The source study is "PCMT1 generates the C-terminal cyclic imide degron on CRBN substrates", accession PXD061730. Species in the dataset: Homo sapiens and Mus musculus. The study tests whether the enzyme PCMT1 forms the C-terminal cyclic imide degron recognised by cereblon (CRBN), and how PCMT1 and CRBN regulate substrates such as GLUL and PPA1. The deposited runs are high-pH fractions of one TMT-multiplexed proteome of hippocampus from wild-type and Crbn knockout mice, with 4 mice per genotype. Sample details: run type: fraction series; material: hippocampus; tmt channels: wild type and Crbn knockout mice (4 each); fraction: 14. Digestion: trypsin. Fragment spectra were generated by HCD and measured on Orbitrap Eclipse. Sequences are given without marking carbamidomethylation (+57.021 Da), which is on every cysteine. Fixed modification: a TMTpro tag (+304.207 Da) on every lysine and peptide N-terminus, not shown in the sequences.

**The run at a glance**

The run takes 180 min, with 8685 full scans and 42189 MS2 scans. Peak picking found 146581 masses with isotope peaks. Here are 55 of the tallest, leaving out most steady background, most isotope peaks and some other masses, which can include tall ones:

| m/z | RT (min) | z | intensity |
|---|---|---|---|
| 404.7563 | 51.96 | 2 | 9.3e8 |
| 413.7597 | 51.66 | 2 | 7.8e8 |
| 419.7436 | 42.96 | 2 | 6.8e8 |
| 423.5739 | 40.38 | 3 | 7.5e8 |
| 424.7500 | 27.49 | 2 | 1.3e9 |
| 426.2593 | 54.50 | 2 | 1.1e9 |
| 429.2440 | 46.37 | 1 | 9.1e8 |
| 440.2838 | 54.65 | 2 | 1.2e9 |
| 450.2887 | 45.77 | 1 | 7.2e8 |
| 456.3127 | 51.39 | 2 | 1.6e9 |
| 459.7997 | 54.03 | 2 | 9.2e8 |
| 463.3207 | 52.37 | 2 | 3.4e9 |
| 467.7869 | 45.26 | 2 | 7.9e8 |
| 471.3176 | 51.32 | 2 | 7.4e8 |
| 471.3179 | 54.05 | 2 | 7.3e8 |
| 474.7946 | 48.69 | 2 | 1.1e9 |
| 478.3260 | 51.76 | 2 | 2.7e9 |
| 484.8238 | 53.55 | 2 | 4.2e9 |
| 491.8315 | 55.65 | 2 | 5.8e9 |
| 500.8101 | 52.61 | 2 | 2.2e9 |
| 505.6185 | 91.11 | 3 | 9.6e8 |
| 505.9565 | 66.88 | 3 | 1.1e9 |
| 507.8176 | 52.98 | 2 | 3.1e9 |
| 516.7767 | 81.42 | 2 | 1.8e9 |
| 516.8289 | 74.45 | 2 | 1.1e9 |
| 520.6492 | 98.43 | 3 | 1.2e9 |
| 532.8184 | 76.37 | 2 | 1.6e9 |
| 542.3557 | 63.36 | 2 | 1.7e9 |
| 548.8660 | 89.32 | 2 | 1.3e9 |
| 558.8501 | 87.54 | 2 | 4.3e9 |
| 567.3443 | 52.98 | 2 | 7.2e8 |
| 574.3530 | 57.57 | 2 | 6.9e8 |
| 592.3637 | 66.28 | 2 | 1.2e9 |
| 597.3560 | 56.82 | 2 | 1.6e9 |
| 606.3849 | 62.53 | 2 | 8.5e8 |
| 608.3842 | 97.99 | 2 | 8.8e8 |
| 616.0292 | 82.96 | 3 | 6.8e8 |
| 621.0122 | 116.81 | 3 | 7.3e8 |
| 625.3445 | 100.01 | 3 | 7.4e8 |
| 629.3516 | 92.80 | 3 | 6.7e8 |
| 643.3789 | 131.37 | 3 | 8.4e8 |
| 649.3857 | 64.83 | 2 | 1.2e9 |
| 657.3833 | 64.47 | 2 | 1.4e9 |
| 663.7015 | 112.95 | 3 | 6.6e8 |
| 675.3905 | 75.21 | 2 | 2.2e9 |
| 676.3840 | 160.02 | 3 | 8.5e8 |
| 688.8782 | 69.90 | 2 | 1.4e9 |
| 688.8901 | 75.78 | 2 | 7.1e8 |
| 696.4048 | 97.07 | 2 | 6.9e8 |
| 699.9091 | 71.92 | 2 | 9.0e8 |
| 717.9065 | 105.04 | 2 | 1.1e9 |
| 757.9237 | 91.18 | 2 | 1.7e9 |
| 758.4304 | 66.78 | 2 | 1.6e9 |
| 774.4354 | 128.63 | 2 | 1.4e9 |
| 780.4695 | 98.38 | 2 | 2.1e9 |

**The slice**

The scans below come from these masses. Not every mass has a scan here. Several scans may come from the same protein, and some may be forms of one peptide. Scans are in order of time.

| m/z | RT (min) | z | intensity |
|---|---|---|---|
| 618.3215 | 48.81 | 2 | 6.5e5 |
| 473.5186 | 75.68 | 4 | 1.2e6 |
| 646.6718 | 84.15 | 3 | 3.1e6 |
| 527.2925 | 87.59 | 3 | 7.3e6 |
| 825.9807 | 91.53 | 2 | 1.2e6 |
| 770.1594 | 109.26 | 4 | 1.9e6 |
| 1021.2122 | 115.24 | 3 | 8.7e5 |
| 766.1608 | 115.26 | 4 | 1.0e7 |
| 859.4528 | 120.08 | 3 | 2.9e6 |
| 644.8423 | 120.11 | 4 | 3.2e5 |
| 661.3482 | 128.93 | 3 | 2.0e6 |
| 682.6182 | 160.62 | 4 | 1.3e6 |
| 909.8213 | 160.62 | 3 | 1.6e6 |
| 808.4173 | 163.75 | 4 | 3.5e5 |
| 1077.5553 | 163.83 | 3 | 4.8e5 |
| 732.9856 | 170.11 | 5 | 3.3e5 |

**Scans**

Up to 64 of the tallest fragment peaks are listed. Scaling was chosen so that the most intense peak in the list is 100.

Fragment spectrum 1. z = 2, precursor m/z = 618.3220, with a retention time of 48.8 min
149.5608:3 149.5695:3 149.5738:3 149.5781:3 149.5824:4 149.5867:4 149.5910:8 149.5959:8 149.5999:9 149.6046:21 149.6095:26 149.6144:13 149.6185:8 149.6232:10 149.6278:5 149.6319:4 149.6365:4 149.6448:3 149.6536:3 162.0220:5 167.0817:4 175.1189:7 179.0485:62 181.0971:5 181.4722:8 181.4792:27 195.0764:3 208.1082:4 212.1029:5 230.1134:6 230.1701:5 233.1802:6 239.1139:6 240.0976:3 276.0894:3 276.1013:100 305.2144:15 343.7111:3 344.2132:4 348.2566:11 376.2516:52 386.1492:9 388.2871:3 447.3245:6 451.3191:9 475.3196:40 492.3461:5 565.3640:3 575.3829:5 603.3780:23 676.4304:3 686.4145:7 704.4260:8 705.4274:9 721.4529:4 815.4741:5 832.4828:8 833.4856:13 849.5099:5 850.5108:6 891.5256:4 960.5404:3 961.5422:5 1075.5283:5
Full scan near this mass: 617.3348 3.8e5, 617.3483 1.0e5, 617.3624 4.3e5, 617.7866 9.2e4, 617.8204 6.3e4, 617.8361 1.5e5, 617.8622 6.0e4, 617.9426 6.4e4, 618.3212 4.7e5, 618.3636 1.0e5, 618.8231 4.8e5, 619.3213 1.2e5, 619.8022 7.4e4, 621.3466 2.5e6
Fragment ions: 179.05 -> y1, 276.10 -> y2, 376.25 -> b1, 475.32 -> b2, 603.38 -> b3, 704.43 -> b4, 832.48 -> b5, 960.54 -> b6, 386.15 -> y3-H2O, 686.41 -> b4-H2O, 348.26 -> a1, 447.32 -> a2, 575.38 -> a3, 676.43 -> a4, 212.10 -> internal-QT-H2O, 230.11 -> internal-QT, 305.21 -> tag ion
Interpretation: AVQTQQPC
Reliability: confident
Source protein: Serine/threonine-protein kinase WNK2 (Wnk2, Q3UH66)

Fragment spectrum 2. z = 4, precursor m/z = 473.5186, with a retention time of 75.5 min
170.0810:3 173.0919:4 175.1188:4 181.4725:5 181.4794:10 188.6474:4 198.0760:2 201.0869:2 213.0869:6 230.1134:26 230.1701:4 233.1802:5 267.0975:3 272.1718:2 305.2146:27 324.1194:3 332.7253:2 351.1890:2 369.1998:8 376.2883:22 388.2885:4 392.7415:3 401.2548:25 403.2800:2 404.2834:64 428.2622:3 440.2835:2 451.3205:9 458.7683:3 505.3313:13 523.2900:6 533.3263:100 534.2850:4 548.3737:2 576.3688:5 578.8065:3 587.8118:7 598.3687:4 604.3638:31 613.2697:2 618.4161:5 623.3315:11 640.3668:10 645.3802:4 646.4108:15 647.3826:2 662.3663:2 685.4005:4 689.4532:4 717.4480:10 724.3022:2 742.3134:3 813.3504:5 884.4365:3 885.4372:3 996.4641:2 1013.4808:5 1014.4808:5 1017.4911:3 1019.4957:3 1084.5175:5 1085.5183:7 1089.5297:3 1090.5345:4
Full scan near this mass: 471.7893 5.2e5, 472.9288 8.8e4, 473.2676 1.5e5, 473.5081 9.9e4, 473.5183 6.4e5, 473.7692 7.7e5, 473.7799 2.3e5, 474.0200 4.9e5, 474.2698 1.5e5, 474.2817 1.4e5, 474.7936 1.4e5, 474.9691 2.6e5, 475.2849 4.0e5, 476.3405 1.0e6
Fragment ions: 451.32 -> y1, 332.73 -> y3^2, 401.25 -> y4^2, 458.77 -> y5^2, 523.29 -> y6^2, 587.81 -> y7^2, 623.33 -> y8^2, 404.28 -> b1, 533.33 -> b2, 646.41 -> b3, 717.45 -> b4, 392.74 -> y4-NH3^2, 578.81 -> y7-H2O^2, 376.29 -> a1, 505.33 -> a2, 618.42 -> a3, 689.45 -> a4, 173.09 -> internal-AE-CO, 201.09 -> internal-AE, 351.19 -> internal-HGR, 305.21 -> tag ion
Interpretation: VELAEEDHGRK
Reliability: confident
Source protein: Serine/threonine-protein kinase WNK2 (Wnk2, Q3UH66)

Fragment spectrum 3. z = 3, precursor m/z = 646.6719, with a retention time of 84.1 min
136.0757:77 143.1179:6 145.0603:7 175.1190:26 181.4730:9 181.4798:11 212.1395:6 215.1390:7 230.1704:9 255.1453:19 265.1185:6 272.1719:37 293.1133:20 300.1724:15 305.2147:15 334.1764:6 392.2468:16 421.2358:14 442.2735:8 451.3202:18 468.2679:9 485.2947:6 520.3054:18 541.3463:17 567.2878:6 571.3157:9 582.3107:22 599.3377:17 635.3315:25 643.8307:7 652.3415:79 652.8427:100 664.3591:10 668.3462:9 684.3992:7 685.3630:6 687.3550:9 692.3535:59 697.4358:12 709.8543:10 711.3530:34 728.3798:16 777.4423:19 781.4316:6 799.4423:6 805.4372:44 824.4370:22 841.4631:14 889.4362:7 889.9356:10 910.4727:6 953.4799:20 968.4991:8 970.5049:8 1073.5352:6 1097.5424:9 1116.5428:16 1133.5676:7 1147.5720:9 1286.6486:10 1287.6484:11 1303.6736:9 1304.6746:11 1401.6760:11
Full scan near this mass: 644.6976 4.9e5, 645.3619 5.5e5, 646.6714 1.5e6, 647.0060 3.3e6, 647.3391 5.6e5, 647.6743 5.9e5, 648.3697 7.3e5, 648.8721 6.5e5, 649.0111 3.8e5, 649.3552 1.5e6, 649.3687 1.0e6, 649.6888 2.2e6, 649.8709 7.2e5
Fragment ions: 175.12 -> y1, 272.17 -> y2, 485.29 -> y4, 599.34 -> y5, 300.17 -> y5^2, 728.38 -> y6, 841.46 -> y7, 421.24 -> y7^2, 970.50 -> y8, 1133.57 -> y9, 567.29 -> y9^2, 1303.67 -> y11, 652.34 -> y11^2, 709.85 -> y12^2, 392.25 -> b1, 520.31 -> b2, 635.33 -> b3, 692.35 -> b4, 805.44 -> b5, 968.50 -> b6, 1097.54 -> b7, 255.15 -> y2-NH3, 468.27 -> y4-NH3, 582.31 -> y5-NH3, 711.35 -> y6-NH3, 824.44 -> y7-NH3, 953.48 -> y8-NH3, 1116.54 -> y9-NH3, 1286.65 -> y11-NH3, 643.83 -> y11-NH3^2, 1401.68 -> y12-NH3, 664.36 -> a4, 777.44 -> a5, 265.12 -> internal-YE-CO, 293.11 -> internal-YE, 334.18 -> internal-GLY, 136.08 -> imm. Y, 305.21 -> tag ion, 652.84 -> y11^2 isotope, 1287.65 -> y11-NH3 isotope, 1304.67 -> y11 isotope
Interpretation: SQN[Deamidated]GLYEIENGRPR
Reliability: confident
Source protein: ADP-ribose pyrophosphatase, mitochondrial (Nudt9, Q8BVU5)

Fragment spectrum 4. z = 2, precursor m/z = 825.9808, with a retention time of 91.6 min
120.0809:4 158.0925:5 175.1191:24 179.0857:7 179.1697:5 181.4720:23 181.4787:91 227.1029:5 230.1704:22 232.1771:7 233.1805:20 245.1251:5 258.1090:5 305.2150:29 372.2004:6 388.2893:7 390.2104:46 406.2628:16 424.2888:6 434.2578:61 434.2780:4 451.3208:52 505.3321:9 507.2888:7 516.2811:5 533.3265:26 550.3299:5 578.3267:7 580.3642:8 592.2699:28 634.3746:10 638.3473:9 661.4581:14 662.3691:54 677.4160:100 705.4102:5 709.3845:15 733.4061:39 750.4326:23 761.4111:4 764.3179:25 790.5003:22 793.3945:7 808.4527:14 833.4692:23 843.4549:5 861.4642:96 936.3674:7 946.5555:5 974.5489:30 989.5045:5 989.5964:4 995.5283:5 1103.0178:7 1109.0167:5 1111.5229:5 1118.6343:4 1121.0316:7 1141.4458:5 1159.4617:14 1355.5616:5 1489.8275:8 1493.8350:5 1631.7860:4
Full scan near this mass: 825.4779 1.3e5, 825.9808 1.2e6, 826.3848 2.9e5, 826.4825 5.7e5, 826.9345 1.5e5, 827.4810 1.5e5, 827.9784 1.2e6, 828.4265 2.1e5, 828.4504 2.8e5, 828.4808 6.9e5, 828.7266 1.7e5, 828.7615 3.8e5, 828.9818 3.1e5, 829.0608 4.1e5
Fragment ions: 451.32 -> y1, 580.36 -> y2, 677.42 -> y3, 790.50 -> y4, 989.60 -> y6, 1118.63 -> y7, 434.26 -> b1, 533.33 -> b2, 662.37 -> b3, 733.41 -> b4, 861.46 -> b5, 974.55 -> b6, 843.45 -> b5-H2O, 406.26 -> a1, 505.33 -> a2, 634.37 -> a3, 705.41 -> a4, 833.47 -> a5, 946.56 -> a6, 227.10 -> internal-PE, 305.22 -> tag ion
Interpretation: EVEAQLPEK
Reliability: confident
Source protein: SWI/SNF-related matrix-associated actin-dependent regulator of chromatin subfamily A member 4 (Smarca4, Q3TKT4)

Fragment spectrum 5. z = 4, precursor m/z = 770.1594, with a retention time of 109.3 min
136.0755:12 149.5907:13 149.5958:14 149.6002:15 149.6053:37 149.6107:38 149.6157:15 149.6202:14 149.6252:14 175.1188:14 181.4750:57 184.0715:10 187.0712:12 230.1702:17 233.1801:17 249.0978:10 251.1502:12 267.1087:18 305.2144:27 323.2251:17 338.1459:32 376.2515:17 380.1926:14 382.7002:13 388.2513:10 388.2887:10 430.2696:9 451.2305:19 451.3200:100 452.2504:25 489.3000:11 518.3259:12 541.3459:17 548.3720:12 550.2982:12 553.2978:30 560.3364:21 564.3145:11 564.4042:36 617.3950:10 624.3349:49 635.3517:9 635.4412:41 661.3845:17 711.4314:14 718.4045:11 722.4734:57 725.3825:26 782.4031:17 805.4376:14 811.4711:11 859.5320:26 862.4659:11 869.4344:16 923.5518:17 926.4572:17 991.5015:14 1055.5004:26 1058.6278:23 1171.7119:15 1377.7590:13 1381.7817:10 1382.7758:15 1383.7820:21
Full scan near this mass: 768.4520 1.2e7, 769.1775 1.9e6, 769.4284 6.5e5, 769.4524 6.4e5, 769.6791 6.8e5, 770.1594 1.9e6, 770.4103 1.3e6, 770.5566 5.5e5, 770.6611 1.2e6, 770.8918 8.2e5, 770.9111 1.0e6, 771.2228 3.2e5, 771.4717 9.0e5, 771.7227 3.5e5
Fragment ions: 451.32 -> y1, 564.40 -> y2, 635.44 -> y3, 722.47 -> y4, 859.53 -> y5, 430.27 -> y5^2, 1058.63 -> y7, 1171.71 -> y8, 711.43 -> y10^2, 811.47 -> y12^2, 452.25 -> b1, 553.30 -> b2, 624.33 -> b3, 725.38 -> b4, 782.40 -> b5, 869.43 -> b6, 926.46 -> b7, 1055.50 -> b8, 489.30 -> b2-CH4SO, 560.34 -> b3-CH4SO, 661.38 -> b4-CH4SO, 718.40 -> b5-CH4SO, 805.44 -> b6-CH4SO, 991.50 -> b8-CH4SO, 187.07 -> internal-GE, 249.10 -> internal-EH-H2O, 251.15 -> internal-HL, 267.11 -> internal-EH, 338.15 -> internal-AEH, 380.19 -> internal-EHL, 451.23 -> internal-AEHL, 305.21 -> tag ion
Interpretation: M[Oxidation]TATGSGENSTVAEHLIAQHSAIK
Reliability: confident
Source protein: COP9 signalosome complex subunit 6 (Cops6, O88545)

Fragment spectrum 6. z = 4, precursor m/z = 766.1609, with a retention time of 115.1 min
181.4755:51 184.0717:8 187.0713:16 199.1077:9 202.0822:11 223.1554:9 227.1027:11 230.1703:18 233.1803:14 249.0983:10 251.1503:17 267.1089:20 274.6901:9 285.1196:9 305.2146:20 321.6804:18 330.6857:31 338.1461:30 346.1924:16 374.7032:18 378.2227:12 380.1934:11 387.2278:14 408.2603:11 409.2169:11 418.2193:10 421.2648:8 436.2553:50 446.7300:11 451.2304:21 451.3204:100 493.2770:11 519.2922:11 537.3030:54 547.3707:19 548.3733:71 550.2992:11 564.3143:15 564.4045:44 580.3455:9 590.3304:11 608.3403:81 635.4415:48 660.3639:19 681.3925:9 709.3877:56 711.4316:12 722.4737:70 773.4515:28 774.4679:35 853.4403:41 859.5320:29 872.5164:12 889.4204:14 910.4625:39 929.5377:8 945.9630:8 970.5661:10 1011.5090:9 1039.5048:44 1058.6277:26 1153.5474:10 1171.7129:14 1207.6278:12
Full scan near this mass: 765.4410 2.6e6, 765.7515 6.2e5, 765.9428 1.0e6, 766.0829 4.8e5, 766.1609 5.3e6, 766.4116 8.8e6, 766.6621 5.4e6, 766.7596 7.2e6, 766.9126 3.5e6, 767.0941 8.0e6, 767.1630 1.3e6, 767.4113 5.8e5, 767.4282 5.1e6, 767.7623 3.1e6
Compared with scan 5, the neutral mass is about 15.99 Da lighter. The peaks in common include that scan's y1, y2, y3, y4, y5, y7, y8 and y10^2. Shifted by that mass: that scan's b1 to 436.26, b2 to 537.30, b3 to 608.34, b4 to 709.39, b6 to 853.44.
Fragment ions: 451.32 -> y1, 564.40 -> y2, 635.44 -> y3, 722.47 -> y4, 859.53 -> y5, 1058.63 -> y7, 1171.71 -> y8, 711.43 -> y10^2, 436.26 -> b1, 537.30 -> b2, 608.34 -> b3, 709.39 -> b4, 853.44 -> b6, 910.46 -> b7, 1039.50 -> b8, 1153.55 -> b9, 889.42 -> b15^2, 945.96 -> b16^2, 421.26 -> y5-H2O^2, 970.57 -> y6-NH3, 519.29 -> b2-H2O, 590.33 -> b3-H2O, 408.26 -> a1, 580.35 -> a3, 681.39 -> a4, 1011.51 -> a8, 184.07 -> internal-NS-H2O, 187.07 -> internal-GE, 202.08 -> internal-NS, 223.16 -> internal-HL-CO, 249.10 -> internal-EH-H2O, 251.15 -> internal-HL, 267.11 -> internal-EH, 338.15 -> internal-AEH, 380.19 -> internal-EHL, 409.22 -> internal-HSAI, 451.23 -> internal-AEHL, 493.28 -> internal-EHLI, 305.21 -> tag ion
Interpretation: MTATGSGENSTVAEHLIAQHSAIK
Reliability: confident
Source protein: COP9 signalosome complex subunit 6 (Cops6, O88545)

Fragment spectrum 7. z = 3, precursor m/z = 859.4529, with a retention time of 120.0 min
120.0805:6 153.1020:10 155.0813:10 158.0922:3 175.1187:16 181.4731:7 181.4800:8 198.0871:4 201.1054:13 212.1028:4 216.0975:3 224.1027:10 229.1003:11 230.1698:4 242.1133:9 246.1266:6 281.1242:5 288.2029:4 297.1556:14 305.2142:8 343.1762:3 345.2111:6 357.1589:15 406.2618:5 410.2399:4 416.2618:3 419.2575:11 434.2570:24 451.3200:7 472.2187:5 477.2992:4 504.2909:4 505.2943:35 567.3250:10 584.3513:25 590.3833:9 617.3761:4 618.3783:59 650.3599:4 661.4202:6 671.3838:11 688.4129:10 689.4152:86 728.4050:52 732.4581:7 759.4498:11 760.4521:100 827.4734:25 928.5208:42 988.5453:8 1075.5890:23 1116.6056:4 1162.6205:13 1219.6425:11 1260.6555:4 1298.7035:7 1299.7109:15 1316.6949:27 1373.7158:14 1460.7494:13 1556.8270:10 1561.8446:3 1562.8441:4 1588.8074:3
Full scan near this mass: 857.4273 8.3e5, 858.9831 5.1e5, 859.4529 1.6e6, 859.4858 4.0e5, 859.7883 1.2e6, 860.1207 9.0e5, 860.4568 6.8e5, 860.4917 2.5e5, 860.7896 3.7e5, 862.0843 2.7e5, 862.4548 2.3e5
Fragment ions: 175.12 -> y1, 288.20 -> y2, 416.26 -> y3, 584.35 -> y5, 671.38 -> y6, 728.41 -> y7, 827.47 -> y8, 928.52 -> y9, 1075.59 -> y10, 1162.62 -> y11, 1219.64 -> y12, 1316.69 -> y13, 1373.72 -> y14, 1460.75 -> y15, 1588.81 -> y16, 434.26 -> b1, 505.29 -> b2, 618.38 -> b3, 689.42 -> b4, 760.45 -> b5, 988.55 -> b7, 1116.61 -> b8, 1260.66 -> b10, 158.09 -> y1-NH3, 567.33 -> y5-NH3, 406.26 -> a1, 477.30 -> a2, 590.38 -> a3, 661.42 -> a4, 732.46 -> a5, 155.08 -> internal-GP, 198.09 -> internal-QS-H2O, 201.11 -> internal-PM-CO, 212.10 -> internal-GPG, 216.10 -> internal-QS, 224.10 -> internal-SGP-H2O, 229.10 -> internal-PM, 242.11 -> internal-SGP, 297.16 -> internal-PAQ, 357.16 -> internal-PMQ, 410.24 -> internal-PAQL, 120.08 -> imm. F, 305.21 -> tag ion
Interpretation: EALAAPMQSGPGSFTVGSPAQLR
Reliability: confident
Source protein: Serine/threonine-protein kinase WNK2 (Wnk2, Q3UH66)

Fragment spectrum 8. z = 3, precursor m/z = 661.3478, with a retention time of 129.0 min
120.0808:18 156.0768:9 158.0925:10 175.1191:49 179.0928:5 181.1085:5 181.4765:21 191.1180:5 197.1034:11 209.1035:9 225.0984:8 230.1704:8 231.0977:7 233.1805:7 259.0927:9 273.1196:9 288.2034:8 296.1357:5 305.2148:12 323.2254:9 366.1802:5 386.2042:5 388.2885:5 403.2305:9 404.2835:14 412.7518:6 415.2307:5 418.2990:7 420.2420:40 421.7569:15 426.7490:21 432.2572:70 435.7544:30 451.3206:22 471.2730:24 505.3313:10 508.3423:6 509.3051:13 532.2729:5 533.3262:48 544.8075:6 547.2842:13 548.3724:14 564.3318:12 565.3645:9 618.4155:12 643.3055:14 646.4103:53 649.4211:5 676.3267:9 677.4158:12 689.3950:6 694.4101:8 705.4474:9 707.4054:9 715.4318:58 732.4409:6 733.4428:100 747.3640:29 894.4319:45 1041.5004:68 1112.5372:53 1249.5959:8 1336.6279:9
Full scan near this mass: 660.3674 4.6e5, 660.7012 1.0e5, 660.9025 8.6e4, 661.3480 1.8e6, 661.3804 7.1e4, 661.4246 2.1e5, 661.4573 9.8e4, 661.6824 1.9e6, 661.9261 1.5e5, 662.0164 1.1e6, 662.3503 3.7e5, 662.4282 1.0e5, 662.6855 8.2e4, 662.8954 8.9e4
Fragment ions: 175.12 -> y1, 432.26 -> y4, 547.28 -> y5, 676.33 -> y6, 747.36 -> y7, 894.43 -> y8, 1041.50 -> y9, 1112.54 -> y10, 1249.60 -> y11, 1336.63 -> y12, 420.24 -> b1, 533.33 -> b2, 646.41 -> b3, 733.44 -> b4, 435.75 -> b5^2, 471.27 -> b6^2, 544.81 -> b7^2, 158.09 -> y1-NH3, 415.23 -> y4-NH3, 715.43 -> b4-H2O, 426.75 -> b5-H2O^2, 505.33 -> a2, 618.42 -> a3, 705.45 -> a4, 181.11 -> internal-HA-CO, 197.10 -> internal-SH-CO, 209.10 -> internal-HA, 225.10 -> internal-SH, 296.14 -> internal-SHA, 366.18 -> internal-AFF, 120.08 -> imm. F, 305.21 -> tag ion
Interpretation: DLLSHAFFAEDTGVR
Reliability: confident
Source protein: Serine/threonine-protein kinase WNK2 (Wnk2, Q3UH66)

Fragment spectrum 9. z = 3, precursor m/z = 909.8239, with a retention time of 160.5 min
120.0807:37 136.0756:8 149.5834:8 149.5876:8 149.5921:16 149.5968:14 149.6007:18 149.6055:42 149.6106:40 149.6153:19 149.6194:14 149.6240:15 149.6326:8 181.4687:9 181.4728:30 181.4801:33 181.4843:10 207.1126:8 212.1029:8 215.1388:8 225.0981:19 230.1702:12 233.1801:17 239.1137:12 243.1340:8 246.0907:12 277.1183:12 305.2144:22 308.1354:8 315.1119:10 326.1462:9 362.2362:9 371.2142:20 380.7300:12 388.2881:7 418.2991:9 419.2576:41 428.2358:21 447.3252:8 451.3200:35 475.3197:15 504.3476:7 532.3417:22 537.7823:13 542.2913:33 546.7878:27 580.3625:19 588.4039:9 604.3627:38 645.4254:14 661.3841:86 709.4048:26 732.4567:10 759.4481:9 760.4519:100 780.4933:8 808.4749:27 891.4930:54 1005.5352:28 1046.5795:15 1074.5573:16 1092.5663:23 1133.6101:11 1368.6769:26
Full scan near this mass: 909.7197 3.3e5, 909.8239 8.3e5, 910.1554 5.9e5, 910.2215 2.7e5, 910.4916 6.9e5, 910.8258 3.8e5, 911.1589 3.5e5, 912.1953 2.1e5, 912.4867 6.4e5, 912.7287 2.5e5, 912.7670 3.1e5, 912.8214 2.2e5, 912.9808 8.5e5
Fragment ions: 451.32 -> y1, 580.36 -> y2, 709.40 -> y3, 808.47 -> y4, 1046.58 -> y6, 1133.61 -> y7, 419.26 -> b1, 532.34 -> b2, 661.38 -> b3, 760.45 -> b4, 891.49 -> b5, 1005.54 -> b6, 1092.57 -> b7, 1368.68 -> b9, 1074.56 -> b16^2, 504.35 -> a2, 732.46 -> a4, 215.14 -> internal-IE-CO, 225.10 -> internal-SH, 239.11 -> internal-HT, 243.13 -> internal-IE, 246.09 -> internal-MN, 277.12 -> internal-FE, 308.14 -> internal-SHT-H2O, 326.15 -> internal-SHT, 120.08 -> imm. F, 305.21 -> tag ion
Interpretation: NIEVMNSFELLSHTVEEK
Reliability: confident
Source protein: COP9 signalosome complex subunit 6 (Cops6, O88545)

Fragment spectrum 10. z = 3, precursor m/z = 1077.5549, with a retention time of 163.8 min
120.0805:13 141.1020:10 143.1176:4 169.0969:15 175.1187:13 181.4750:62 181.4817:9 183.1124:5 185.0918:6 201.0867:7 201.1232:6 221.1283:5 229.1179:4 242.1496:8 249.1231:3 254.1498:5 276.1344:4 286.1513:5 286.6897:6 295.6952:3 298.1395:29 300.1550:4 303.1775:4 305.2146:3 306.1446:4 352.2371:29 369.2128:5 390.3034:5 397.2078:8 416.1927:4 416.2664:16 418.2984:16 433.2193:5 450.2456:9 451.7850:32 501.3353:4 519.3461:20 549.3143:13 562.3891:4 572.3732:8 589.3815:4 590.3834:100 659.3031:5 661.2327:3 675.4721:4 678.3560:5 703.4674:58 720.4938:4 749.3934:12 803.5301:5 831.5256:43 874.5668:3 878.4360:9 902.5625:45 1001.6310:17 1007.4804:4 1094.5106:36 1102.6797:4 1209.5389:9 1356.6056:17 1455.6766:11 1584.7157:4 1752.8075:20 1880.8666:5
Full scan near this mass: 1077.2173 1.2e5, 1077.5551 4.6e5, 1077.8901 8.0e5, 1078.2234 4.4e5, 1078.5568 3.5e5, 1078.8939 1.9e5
Fragment ions: 175.12 -> y1, 303.18 -> y2, 450.25 -> y3, 549.31 -> y4, 678.36 -> y5, 749.39 -> y6, 878.44 -> y7, 1007.48 -> y8, 1094.51 -> y9, 1209.54 -> y10, 1356.61 -> y11, 1455.68 -> y12, 1584.72 -> y13, 1752.81 -> y15, 1880.87 -> y17, 418.30 -> b1, 519.35 -> b2, 590.38 -> b3, 703.47 -> b4, 831.53 -> b5, 902.56 -> b6, 1001.63 -> b7, 1102.68 -> b8, 286.15 -> y2-NH3, 433.22 -> y3-NH3, 501.34 -> b2-H2O, 572.37 -> b3-H2O, 390.30 -> a1, 562.39 -> a3, 675.47 -> a4, 803.53 -> a5, 874.57 -> a6, 141.10 -> internal-AP-CO, 169.10 -> internal-AP, 183.11 -> internal-VT-H2O, 201.09 -> internal-AE, 201.12 -> internal-VT, 221.13 -> internal-TF-CO, 229.12 -> internal-EV, 242.15 -> internal-LQ, 249.12 -> internal-TF, 276.13 -> internal-FQ, 298.14 -> internal-PAE, 300.16 -> internal-AEV, 306.14 -> internal-TFG, 397.21 -> internal-PAEV, 659.30 -> internal-PAEVFD, 120.08 -> imm. F, 305.21 -> tag ion
Interpretation: LTALQAVTTFGAPAEVFDSEEAEVFQR
Reliability: confident
Source protein: Bromodomain-containing protein 7 (Brd7, O88665)

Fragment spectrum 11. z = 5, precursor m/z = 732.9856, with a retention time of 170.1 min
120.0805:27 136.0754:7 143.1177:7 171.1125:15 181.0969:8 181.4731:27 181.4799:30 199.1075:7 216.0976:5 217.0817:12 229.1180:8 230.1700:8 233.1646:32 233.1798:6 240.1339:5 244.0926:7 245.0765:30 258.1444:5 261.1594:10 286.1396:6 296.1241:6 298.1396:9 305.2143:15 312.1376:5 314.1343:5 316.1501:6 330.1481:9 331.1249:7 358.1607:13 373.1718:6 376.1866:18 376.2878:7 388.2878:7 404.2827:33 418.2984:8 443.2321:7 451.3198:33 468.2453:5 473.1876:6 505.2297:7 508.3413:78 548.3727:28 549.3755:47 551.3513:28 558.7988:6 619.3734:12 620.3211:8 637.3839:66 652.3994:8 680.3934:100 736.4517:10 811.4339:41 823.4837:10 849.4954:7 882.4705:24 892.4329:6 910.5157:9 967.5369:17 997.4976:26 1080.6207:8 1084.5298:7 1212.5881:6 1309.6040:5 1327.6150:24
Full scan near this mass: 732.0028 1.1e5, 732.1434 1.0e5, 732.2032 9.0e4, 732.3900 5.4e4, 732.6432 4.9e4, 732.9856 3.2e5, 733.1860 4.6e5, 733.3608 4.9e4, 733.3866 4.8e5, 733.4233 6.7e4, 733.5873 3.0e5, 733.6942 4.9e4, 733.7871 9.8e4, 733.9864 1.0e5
Fragment ions: 451.32 -> y1, 508.34 -> y2, 637.38 -> y3, 736.45 -> y4, 823.48 -> y5, 910.52 -> y6, 967.54 -> y7, 1080.62 -> y8, 404.28 -> b1, 551.35 -> b2, 680.39 -> b3, 811.43 -> b4, 882.47 -> b5, 997.50 -> b6, 1084.53 -> b7, 1212.59 -> b8, 1327.62 -> b9, 619.37 -> y3-H2O, 1309.60 -> b9-H2O, 376.29 -> a1, 652.40 -> a3, 143.12 -> internal-IG-CO, 171.11 -> internal-IG, 181.10 -> internal-PT-H2O, 199.11 -> internal-PT, 216.10 -> internal-SQ, 217.08 -> internal-DT, 229.12 -> internal-VE, 240.13 -> internal-TVG-H2O, 244.09 -> internal-QD, 258.14 -> internal-TVG, 286.14 -> internal-AVD, 296.12 -> internal-DPT-H2O, 298.14 -> internal-VDT-H2O, 312.14 -> internal-PTM-H2O, 314.13 -> internal-DPT, 316.15 -> internal-VDT, 330.15 -> internal-PTM, 331.12 -> internal-DSQ, 373.17 -> internal-DTVG, 443.23 -> internal-PTMI, 120.08 -> imm. F, 305.21 -> tag ion
Interpretation: VFEMADSQDPTMIGVAVDTVGILGSSVEGK
Reliability: confident
Source protein: 26S proteasome non-ATPase regulatory subunit 5 (Psmd5, Q8BJY1)

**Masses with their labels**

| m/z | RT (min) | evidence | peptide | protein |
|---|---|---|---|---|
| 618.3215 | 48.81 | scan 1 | AVQTQQPC | Wnk2 |
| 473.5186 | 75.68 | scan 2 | VELAEEDHGRK | Wnk2 |
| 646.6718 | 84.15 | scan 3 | SQN[Deamidated]GLYEIENGRPR | Nudt9 |
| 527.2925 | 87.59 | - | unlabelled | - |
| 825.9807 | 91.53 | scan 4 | EVEAQLPEK | Smarca4 |
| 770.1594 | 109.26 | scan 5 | M[Oxidation]TATGSGENSTVAEHLIAQHSAIK | Cops6 |
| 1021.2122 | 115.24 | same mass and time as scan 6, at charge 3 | MTATGSGENSTVAEHLIAQHSAIK | Cops6 |
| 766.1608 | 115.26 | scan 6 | MTATGSGENSTVAEHLIAQHSAIK | Cops6 |
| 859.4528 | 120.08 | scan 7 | EALAAPMQSGPGSFTVGSPAQLR | Wnk2 |
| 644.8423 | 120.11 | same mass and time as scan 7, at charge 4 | EALAAPMQSGPGSFTVGSPAQLR | Wnk2 |
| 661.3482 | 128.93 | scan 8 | DLLSHAFFAEDTGVR | Wnk2 |
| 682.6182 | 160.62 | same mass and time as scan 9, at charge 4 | NIEVMNSFELLSHTVEEK | Cops6 |
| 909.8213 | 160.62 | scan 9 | NIEVMNSFELLSHTVEEK | Cops6 |
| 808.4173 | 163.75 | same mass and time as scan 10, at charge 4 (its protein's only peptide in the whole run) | LTALQAVTTFGAPAEVFDSEEAEVFQR | Brd7 (rests on one peptide) |
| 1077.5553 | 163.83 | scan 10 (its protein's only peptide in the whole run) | LTALQAVTTFGAPAEVFDSEEAEVFQR | Brd7 (rests on one peptide) |
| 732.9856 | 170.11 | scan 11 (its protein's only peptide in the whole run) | VFEMADSQDPTMIGVAVDTVGILGSSVEGK | Psmd5 (rests on one peptide) |

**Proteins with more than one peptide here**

- Scans 1, 2, 7 and 8: 4 peptides of Serine/threonine-protein kinase WNK2 (Wnk2, Q3UH66). These scans cover residues 446-471, 1644-1666 and 1939-1946 of its 2149 residues.
- Scans 5, 6 and 9: 2 peptides of COP9 signalosome complex subunit 6 (Cops6, O88545). These scans cover residues 77-94 and 203-226 of its 324 residues.